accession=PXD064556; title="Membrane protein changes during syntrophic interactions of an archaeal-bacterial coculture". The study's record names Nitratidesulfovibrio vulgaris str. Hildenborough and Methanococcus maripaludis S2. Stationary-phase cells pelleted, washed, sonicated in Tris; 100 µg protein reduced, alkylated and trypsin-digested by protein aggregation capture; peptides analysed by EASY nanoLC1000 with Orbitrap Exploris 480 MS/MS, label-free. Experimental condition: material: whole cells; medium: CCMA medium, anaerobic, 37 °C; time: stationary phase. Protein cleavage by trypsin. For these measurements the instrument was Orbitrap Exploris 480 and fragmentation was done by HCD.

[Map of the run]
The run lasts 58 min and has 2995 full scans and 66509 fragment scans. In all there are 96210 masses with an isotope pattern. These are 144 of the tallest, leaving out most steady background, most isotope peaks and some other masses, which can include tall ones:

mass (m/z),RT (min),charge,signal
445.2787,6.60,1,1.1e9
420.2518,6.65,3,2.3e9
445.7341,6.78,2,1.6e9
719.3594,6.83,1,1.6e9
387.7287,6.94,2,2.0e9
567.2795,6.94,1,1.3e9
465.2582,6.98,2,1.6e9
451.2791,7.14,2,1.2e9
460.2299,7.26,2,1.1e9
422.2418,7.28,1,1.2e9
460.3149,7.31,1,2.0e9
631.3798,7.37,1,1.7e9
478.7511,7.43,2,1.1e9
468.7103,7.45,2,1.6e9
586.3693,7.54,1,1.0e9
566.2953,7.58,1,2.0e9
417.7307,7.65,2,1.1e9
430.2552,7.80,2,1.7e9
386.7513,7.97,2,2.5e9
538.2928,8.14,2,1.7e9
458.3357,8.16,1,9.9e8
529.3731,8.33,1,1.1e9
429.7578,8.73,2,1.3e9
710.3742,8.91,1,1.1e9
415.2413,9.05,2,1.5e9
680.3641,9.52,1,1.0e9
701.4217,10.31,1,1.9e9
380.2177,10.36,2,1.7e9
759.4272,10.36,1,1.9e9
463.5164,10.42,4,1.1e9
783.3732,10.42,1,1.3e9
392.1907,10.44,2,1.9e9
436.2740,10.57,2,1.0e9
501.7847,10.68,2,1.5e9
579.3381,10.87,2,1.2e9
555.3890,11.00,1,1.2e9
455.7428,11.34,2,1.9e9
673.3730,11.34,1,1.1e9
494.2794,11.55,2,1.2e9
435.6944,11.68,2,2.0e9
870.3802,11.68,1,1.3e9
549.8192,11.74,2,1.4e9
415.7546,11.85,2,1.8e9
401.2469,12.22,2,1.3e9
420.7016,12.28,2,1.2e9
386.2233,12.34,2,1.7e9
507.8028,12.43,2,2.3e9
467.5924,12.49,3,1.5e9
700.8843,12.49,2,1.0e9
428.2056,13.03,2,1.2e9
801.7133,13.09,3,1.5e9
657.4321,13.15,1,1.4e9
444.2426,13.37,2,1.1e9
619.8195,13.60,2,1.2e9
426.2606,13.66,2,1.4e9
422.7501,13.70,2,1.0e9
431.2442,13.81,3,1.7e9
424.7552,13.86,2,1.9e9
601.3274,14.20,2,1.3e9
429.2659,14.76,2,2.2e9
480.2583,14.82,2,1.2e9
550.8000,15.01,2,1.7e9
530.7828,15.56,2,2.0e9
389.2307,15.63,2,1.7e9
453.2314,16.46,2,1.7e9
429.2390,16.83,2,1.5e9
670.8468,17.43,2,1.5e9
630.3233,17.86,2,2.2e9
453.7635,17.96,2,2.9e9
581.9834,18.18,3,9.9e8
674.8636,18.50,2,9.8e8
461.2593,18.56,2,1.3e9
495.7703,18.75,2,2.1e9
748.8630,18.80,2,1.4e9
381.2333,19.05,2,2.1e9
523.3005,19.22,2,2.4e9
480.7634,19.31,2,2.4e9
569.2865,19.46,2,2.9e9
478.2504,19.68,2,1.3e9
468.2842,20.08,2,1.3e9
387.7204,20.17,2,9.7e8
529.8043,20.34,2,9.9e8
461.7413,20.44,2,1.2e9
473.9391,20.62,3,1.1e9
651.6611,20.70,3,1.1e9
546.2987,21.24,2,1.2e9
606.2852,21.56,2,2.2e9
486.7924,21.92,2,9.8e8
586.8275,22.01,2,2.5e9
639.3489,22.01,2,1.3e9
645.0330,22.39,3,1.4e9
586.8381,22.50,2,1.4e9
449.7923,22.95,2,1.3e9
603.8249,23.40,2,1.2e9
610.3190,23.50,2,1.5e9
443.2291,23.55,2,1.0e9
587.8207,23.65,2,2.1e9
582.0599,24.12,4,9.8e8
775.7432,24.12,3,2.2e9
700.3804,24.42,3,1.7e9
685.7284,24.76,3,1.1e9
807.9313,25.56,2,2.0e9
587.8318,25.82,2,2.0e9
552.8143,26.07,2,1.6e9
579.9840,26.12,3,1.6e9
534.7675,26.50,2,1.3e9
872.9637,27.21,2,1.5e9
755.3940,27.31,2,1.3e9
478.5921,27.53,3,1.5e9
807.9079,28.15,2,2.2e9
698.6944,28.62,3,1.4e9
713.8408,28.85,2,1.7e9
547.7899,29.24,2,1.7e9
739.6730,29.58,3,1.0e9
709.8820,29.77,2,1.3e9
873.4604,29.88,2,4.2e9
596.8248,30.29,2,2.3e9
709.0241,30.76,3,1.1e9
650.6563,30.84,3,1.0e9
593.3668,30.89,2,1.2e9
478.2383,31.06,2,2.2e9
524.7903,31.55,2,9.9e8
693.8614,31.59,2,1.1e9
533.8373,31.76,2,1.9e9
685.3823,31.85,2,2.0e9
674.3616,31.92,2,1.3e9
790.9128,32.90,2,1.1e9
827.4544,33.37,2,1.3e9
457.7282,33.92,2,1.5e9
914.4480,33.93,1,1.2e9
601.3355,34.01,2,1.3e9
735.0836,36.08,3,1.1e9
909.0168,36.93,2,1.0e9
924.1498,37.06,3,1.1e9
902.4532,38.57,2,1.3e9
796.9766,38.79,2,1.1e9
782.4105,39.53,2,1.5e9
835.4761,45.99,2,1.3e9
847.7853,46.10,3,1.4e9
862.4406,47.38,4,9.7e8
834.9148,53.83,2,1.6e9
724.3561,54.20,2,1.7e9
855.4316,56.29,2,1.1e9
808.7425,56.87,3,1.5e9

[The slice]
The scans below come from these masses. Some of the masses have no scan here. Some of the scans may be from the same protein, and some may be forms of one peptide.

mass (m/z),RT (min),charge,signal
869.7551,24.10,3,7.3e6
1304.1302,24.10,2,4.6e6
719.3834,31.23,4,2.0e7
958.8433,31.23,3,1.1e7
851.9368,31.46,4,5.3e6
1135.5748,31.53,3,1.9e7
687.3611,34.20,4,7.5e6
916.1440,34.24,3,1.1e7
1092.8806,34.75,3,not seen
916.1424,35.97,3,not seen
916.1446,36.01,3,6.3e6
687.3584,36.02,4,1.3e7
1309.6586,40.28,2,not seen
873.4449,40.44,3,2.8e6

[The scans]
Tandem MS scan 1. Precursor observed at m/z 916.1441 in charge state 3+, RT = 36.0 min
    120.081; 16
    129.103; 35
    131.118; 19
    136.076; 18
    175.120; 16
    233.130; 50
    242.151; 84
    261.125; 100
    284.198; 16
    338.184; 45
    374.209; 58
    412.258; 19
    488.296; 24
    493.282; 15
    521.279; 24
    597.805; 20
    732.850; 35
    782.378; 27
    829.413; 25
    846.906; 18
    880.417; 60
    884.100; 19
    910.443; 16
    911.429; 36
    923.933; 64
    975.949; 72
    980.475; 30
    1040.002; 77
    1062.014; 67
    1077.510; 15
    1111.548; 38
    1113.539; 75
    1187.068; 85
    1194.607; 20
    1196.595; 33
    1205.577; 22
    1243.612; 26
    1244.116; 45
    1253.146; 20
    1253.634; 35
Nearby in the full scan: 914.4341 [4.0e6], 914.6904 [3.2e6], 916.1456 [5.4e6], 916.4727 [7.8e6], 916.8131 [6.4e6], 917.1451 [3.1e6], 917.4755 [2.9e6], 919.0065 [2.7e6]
Fragment annotation: {"y1-H2O": 129.103, "immonium Y": 136.076, "b2": 242.151, "IGL internal": 284.198, "b4": 412.258, "y4": 488.296, "y16++": 880.417, "y17++": 923.933, "y18++": 980.475, "y19++": 1062.014, "y9": 1077.510, "y20++": 1111.548, "y22++": 1196.595, "y23++": 1253.146}
Top candidate: LQIGLVYISPVGDAGWSYSHDQGRK (strong, 90%)

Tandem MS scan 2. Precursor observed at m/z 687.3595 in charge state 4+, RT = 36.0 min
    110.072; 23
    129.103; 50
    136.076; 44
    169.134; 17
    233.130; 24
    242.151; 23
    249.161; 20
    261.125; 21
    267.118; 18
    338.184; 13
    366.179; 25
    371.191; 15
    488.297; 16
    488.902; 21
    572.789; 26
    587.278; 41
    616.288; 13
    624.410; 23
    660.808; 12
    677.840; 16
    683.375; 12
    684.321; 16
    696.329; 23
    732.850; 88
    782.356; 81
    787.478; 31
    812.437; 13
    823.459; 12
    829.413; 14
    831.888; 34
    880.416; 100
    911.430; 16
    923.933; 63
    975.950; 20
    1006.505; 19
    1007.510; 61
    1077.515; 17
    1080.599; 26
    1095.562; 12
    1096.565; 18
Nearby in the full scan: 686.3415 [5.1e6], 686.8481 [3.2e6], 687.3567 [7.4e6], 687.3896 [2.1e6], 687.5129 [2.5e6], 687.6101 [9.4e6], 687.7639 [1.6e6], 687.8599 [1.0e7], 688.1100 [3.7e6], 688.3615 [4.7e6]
Same neutral mass as scan 1, in a different charge state and at about the same time. Recurring here: that scan's b2, y4, y9, y16++ and y17++.
Fragment annotation: {"immonium H": 110.072, "y1-H2O": 129.103, "immonium Y": 136.076, "b2": 242.151, "y4": 488.297, "y16+++": 587.278, "y17+++": 616.288, "b6": 624.410, "y11++": 660.808, "y12++": 696.329, "y14++": 782.356, "b7": 787.478, "y15++": 831.888, "y16++": 880.416, "y17++": 923.933, "y9": 1077.515}
Top candidate: LQIGLVYISPVGDAGWSYSHDQGRK (strong, 90%)

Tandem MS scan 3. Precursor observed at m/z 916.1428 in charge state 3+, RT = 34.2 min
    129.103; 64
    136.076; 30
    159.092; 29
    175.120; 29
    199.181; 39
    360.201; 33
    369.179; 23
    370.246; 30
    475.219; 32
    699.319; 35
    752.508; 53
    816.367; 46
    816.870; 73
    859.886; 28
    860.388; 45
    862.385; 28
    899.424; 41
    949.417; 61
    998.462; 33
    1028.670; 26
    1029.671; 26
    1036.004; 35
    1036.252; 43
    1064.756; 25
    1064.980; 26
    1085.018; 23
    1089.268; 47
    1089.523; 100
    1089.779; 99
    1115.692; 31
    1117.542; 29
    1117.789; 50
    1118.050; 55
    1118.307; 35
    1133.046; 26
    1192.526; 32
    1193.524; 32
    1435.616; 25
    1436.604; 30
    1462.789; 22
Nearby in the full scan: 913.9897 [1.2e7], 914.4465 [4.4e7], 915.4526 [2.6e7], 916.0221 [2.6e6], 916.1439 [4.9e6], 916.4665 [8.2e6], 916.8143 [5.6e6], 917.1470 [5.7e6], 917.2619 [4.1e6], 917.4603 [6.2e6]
Fragment annotation: {"immonium Y": 136.076, "immonium W": 159.092, "y1": 175.120, "y3": 360.201, "PVGD internal": 369.179, "b3": 370.246, "y6": 699.319, "b7": 752.508, "y15++": 816.367, "y15++ isotope": 816.870, "y16++": 859.886, "y16++ isotope": 860.388, "y7": 862.385, "y8": 949.417, "b9": 1028.670, "b9 isotope": 1029.671, "b10": 1115.692, "y10": 1192.526, "y10 isotope": 1193.524, "y13": 1435.616}
Top candidate: KLQIGLVYISPVGDAGWSYSHDQGR (very strong, 99%)

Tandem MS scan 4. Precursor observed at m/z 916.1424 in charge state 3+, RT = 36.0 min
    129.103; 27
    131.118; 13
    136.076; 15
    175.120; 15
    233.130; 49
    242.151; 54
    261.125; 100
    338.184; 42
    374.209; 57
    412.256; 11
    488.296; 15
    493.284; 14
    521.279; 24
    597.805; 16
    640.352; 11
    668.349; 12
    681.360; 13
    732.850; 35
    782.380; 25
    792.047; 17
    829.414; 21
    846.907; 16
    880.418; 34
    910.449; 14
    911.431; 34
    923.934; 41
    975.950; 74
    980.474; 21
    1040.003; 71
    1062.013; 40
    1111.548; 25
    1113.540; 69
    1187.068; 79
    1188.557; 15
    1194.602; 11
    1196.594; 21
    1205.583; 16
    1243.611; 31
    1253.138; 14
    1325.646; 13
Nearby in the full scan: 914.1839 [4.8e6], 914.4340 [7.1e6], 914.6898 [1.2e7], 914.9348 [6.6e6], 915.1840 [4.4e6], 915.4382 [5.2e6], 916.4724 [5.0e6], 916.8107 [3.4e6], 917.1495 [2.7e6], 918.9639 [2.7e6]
The same neutral mass as scan 2, in a different charge state and at about the same time. Recurring here: scan 2's b2, y4, y16++ and y17++.
Fragment annotation: {"y1-H2O": 129.103, "immonium Y": 136.076, "b2": 242.151, "b4": 412.256, "y4": 488.296, "y16++": 880.418, "y17++": 923.934, "y18++": 980.474, "y19++": 1062.013, "y20++": 1111.548, "y22++": 1196.594, "y23++": 1253.138}
Top candidate: LQIGLVYISPVGDAGWSYSHDQGRK (strong, 90%)

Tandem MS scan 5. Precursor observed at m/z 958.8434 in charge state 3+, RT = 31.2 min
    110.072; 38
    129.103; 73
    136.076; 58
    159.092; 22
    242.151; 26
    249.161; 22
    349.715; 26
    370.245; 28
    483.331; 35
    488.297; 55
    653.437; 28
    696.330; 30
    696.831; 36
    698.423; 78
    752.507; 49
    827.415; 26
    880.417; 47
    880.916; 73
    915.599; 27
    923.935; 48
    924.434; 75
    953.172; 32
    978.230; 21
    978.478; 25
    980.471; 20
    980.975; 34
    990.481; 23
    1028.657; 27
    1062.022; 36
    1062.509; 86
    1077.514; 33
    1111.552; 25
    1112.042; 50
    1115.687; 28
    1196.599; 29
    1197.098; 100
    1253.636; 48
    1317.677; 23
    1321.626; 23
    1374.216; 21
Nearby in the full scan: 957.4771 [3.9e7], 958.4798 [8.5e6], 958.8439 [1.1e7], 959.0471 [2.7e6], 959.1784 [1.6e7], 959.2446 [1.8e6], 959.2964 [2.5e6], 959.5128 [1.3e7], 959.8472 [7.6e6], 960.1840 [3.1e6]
Relative to scan 1, the neutral mass is about 128.10 Da heavier. Shared peaks include that scan's y4, y9, y16++, y17++, y18++ and y22++. Moved by the same mass: that scan's b2 to 370.245 (b3 here).
Fragment annotation: {"immonium H": 110.072, "y1-H2O": 129.103, "immonium Y": 136.076, "immonium W": 159.092, "LQ internal": 242.151, "b3": 370.245, "b4": 483.331, "y4": 488.297, "b6": 653.437, "y12++": 696.330, "y12++ isotope": 696.831, "b7": 752.507, "y7": 827.415, "y16++": 880.417, "y16++ isotope": 880.916, "y17++": 923.935, "y17++ isotope": 924.434, "precursor-NH3+++": 953.172, "y18++": 980.471, "y18++ isotope": 980.975, "y8": 990.481, "b9": 1028.657, "y9": 1077.514, "b10": 1115.687, "y22++": 1196.599}
Top candidate: KLQIGLVYISPVGDAGWSYSHDQGRK (strong, 90%)

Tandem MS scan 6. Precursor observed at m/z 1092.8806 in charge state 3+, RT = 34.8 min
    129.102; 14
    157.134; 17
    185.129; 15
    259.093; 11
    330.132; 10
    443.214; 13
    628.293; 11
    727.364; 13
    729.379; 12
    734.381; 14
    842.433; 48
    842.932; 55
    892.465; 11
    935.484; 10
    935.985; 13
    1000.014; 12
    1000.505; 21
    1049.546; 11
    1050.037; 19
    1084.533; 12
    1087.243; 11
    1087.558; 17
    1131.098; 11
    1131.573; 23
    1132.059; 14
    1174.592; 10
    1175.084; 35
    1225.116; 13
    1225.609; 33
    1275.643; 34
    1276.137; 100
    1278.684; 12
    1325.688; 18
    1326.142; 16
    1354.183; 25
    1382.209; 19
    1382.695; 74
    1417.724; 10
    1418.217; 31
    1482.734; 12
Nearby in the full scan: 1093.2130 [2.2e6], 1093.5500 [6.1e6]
Fragment annotation: {"a2": 157.134, "b2": 185.129, "EEA internal": 330.132, "b4": 443.214, "b7": 628.293, "b8": 727.364, "y13++": 729.379, "y15++": 842.433, "y15++ isotope": 842.932, "y17++": 935.484, "y17++ isotope": 935.985, "y18++": 1000.014, "y19++": 1049.546, "y21++": 1174.592, "y22++": 1225.116, "y22++ isotope": 1225.609, "y23++": 1275.643, "y23++ isotope": 1276.137, "y26++": 1382.209, "y12-H2O": 1382.695, "y27++": 1417.724, "y27++ isotope": 1418.217}
Top candidate: ALEEAGGVTTSYVESVPEGPDSERVILNMAR (strong, 90%)

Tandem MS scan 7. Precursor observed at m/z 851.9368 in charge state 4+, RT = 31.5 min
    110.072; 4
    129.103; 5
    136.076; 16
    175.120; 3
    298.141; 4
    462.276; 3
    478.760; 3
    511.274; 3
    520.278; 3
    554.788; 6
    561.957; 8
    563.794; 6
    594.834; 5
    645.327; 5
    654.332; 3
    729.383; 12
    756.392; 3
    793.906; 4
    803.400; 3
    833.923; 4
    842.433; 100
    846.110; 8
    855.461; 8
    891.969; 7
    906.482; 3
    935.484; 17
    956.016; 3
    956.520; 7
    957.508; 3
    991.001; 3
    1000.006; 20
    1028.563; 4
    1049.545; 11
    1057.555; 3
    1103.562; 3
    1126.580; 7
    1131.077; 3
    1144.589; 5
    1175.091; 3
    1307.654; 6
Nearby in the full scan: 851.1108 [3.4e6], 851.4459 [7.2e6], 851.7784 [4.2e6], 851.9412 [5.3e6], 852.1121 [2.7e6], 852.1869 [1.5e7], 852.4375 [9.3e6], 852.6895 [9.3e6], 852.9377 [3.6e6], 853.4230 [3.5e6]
Compared with scan 6, the neutral mass is about 128.10 Da heavier. Shared peaks include scan 6's y13++, y15++, y17++, y18++ and y19++. Moved by the same mass: that scan's b7 to 756.392 (b8 here), b8 to 855.461 (b9 here).
Fragment annotation: {"immonium Y": 136.076, "y1": 175.120, "b10++": 478.760, "b11-H2O++": 520.278, "y15+++": 561.957, "b12-H2O++": 563.794, "y10++": 594.834, "b13-H2O++": 645.327, "b13++": 654.332, "y13++": 729.383, "b8": 756.392, "y14++": 793.906, "y15-NH3++": 833.923, "y15++": 842.433, "b9": 855.461, "y16++": 891.969, "y17++": 935.484, "b10": 956.520, "y18-H2O++": 991.001, "y18++": 1000.006, "y19++": 1049.545, "b11": 1057.555, "b12-H2O": 1126.580, "y20++": 1131.077, "b12": 1144.589, "b13": 1307.654}
Top candidate: KALEEAGGVTTSYVESVPEGPDSERVILNMAR (strong, 90%)

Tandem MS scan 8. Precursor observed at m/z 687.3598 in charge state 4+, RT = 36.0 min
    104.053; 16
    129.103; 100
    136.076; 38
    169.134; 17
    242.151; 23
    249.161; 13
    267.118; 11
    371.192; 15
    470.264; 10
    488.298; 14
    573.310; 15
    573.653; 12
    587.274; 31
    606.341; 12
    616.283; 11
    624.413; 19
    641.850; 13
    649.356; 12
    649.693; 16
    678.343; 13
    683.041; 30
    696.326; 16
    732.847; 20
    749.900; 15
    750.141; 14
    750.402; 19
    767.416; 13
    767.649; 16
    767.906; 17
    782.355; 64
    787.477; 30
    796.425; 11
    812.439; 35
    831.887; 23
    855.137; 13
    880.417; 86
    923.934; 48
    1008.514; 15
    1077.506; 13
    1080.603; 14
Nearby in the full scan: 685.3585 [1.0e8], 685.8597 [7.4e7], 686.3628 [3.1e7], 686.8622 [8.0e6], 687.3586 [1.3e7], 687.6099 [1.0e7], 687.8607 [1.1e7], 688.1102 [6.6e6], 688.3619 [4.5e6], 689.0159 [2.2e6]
The same neutral mass as scan 1, in a different charge state and at about the same time. Recurring here: that scan's b2, y4, y9, y16++ and y17++.
Fragment annotation: {"y1-H2O": 129.103, "immonium Y": 136.076, "b2": 242.151, "y4": 488.298, "y16+++": 587.274, "y17+++": 616.283, "b6": 624.413, "y12++": 696.326, "y14++": 782.355, "b7": 787.477, "y15++": 831.887, "y16++": 880.417, "y17++": 923.934, "y9": 1077.506}
Top candidate: LQIGLVYISPVGDAGWSYSHDQGRK (strong, 90%)

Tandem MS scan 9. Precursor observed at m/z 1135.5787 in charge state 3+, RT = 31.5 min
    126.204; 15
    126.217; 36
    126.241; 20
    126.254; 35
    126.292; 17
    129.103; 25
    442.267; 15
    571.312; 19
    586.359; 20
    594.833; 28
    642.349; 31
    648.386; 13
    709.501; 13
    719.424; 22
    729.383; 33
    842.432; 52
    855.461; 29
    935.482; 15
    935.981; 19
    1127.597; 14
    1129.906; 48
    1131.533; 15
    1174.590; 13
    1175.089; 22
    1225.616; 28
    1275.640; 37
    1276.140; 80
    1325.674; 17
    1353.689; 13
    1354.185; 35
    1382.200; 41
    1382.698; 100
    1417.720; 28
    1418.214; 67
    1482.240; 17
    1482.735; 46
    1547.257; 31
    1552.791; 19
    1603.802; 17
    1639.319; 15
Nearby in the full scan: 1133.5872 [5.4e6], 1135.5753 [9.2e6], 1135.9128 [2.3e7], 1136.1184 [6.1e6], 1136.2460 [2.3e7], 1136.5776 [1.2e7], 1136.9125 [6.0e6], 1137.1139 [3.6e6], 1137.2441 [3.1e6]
The same neutral mass as scan 7, at another charge and at about the same time. Recurring here: that scan's b9, y10++, y13++, y15++ and y17++.
Fragment annotation: {"b4": 442.267, "b5": 571.312, "y10++": 594.833, "b6": 642.349, "y13++": 729.383, "y15++": 842.432, "b9": 855.461, "y17++": 935.482, "y17++ isotope": 935.981, "precursor-NH3+++": 1129.906, "y21++": 1174.590, "y21++ isotope": 1175.089, "y23++": 1275.640, "y23++ isotope": 1276.140, "y25++": 1353.689, "y25++ isotope": 1354.185, "y26++": 1382.200, "y26++ isotope": 1382.698, "y27++": 1417.720, "y27++ isotope": 1418.214, "y28++": 1482.240, "y28++ isotope": 1482.735}
Top candidate: KALEEAGGVTTSYVESVPEGPDSERVILNMAR (strong, 90%)

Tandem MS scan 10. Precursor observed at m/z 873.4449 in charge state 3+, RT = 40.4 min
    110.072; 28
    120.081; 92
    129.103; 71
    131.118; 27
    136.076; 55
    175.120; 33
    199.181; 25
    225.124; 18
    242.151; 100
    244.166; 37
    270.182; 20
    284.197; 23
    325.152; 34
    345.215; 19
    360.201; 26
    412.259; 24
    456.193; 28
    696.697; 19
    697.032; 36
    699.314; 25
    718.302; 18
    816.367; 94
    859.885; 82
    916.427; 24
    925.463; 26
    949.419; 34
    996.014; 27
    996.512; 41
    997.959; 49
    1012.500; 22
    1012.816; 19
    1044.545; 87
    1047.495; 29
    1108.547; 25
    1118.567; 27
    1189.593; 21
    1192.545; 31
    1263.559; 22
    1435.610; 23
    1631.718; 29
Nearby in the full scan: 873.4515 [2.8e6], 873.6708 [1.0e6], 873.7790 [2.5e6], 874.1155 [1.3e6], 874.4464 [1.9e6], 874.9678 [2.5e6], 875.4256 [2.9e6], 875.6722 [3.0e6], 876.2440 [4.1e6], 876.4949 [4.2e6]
Relative to scan 4, this peptide measures about 128.09 Da lighter. The peaks in common include scan 4's b2 and b4. Shifted by that mass, divided by the ion's charge: scan 4's y4 to 360.201 (y3 here), y16++ to 816.367 (y15++ here), y17++ to 859.885 (y16++ here), y18++ to 916.427 (y17++ here), y19++ to 997.959 (y18++ here).
Fragment annotation: {"immonium H": 110.072, "immonium Y": 136.076, "y1": 175.120, "b2-NH3": 225.124, "b2": 242.151, "GLV internal": 270.182, "IGL internal": 284.197, "y3": 360.201, "b4": 412.259, "y6": 699.314, "y13++": 718.302, "y15++": 816.367, "y16++": 859.885, "y17++": 916.427, "y8": 949.419, "y18++": 997.959, "y19++": 1047.495, "y11": 1263.559, "y13": 1435.610, "y15": 1631.718}
Top candidate: LQIGLVYISPVGDAGWSYSHDQGR (very strong, 99%)

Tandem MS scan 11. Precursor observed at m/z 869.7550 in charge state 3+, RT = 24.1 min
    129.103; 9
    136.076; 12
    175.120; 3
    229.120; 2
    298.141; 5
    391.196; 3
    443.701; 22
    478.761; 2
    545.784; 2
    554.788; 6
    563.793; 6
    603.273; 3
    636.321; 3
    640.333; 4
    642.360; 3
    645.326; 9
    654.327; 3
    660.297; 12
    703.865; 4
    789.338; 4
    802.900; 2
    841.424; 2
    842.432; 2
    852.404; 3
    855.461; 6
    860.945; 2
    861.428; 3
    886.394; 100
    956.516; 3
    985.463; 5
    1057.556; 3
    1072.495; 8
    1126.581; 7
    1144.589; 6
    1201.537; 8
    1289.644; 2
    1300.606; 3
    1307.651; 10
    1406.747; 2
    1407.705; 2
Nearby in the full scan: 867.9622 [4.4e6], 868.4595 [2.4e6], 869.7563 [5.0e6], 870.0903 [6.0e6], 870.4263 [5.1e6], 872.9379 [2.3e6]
Against scan 7, the neutral mass is about 797.47 Da lighter. Recurring here: that scan's b9, b10, b10++, b11, b12, b13, b13++ and y1. Shifted by that mass, divided by the ion's charge: that scan's y15++ to 443.701 (y8++ here).
Fragment annotation: {"immonium Y": 136.076, "y1": 175.120, "VE internal": 229.120, "y3": 391.196, "y8++": 443.701, "b10++": 478.761, "b12-H2O++": 563.793, "y5": 603.273, "b13-H2O++": 645.326, "b13++": 654.327, "y6": 660.297, "b14++": 703.865, "y7": 789.338, "b16-H2O++": 802.900, "b9": 855.461, "y8": 886.394, "b10": 956.516, "y9": 985.463, "b11": 1057.556, "y10": 1072.495, "b12-H2O": 1126.581, "b12": 1144.589, "y11": 1201.537, "b13-H2O": 1289.644, "y12": 1300.606, "b13": 1307.651}
Top candidate: KALEEAGGVTTSYVESVPEGPDSER (very strong, 99%)

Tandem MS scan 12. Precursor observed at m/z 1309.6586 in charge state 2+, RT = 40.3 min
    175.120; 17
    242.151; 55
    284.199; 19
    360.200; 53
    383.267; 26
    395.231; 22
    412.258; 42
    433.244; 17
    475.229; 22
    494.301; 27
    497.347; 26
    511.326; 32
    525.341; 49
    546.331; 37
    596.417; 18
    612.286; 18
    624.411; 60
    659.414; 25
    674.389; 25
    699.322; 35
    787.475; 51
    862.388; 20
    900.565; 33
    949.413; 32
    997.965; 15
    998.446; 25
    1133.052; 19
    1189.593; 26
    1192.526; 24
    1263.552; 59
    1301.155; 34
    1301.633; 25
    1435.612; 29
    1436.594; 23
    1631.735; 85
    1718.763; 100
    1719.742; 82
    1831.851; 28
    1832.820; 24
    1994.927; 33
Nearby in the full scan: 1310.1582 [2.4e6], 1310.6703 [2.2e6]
The same neutral mass as scan 10, in a different charge state and at about the same time. Shared peaks include scan 10's y1, y3, y6, y8, y11, y13, y15 and y18++.
Fragment annotation: {"y1": 175.120, "b2": 242.151, "IGL internal": 284.199, "y3": 360.200, "IGLV internal": 383.267, "b4-NH3": 395.231, "b4": 412.258, "GLVY internal": 433.244, "y4": 475.229, "a5": 497.347, "b5": 525.341, "a6": 596.417, "y5": 612.286, "b6": 624.411, "y6": 699.322, "b7": 787.475, "y7": 862.388, "b8": 900.565, "y8": 949.413, "y18++": 997.965, "y10": 1192.526, "y11": 1263.552, "precursor-NH3++": 1301.155, "y13": 1435.612, "y15": 1631.735, "y16": 1718.763, "y17": 1831.851, "y18": 1994.927}
Top candidate: LQIGLVYISPVGDAGWSYSHDQGR (very strong, 99%)

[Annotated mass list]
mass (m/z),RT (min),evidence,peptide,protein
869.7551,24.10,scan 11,KALEEAGGVTTSYVESVPEGPDSER,"Membrane protein, Bmp family (Q72D62)"
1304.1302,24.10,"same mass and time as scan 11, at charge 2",KALEEAGGVTTSYVESVPEGPDSER,"Membrane protein, Bmp family (Q72D62)"
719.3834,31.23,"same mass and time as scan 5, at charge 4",KLQIGLVYISPVGDAGWSYSHDQGRK,"Membrane protein, Bmp family (Q72D62)"
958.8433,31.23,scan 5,KLQIGLVYISPVGDAGWSYSHDQGRK,"Membrane protein, Bmp family (Q72D62)"
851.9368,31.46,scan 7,KALEEAGGVTTSYVESVPEGPDSERVILNMAR,"Membrane protein, Bmp family (Q72D62)"
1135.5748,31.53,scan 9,KALEEAGGVTTSYVESVPEGPDSERVILNMAR,"Membrane protein, Bmp family (Q72D62)"
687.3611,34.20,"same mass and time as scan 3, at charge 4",KLQIGLVYISPVGDAGWSYSHDQGR,"Membrane protein, Bmp family (Q72D62)"
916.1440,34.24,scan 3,KLQIGLVYISPVGDAGWSYSHDQGR,"Membrane protein, Bmp family (Q72D62)"
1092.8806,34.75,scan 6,ALEEAGGVTTSYVESVPEGPDSERVILNMAR,"Membrane protein, Bmp family (Q72D62)"
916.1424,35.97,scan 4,LQIGLVYISPVGDAGWSYSHDQGRK,"Membrane protein, Bmp family (Q72D62)"
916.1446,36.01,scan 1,LQIGLVYISPVGDAGWSYSHDQGRK,"Membrane protein, Bmp family (Q72D62)"
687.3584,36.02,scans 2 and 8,LQIGLVYISPVGDAGWSYSHDQGRK,"Membrane protein, Bmp family (Q72D62)"
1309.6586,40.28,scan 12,LQIGLVYISPVGDAGWSYSHDQGR,"Membrane protein, Bmp family (Q72D62)"
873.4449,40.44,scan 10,LQIGLVYISPVGDAGWSYSHDQGR,"Membrane protein, Bmp family (Q72D62)"

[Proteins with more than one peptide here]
- Scans 1, 2, 3, 4, 5, 6, 7, 8, 9, 10, 11 and 12: 7 peptides of Membrane protein, Bmp family (DVU_1067, Q72D62, Nitratidesulfovibrio vulgaris). These scans cover residues 54-110 of its 382 residues.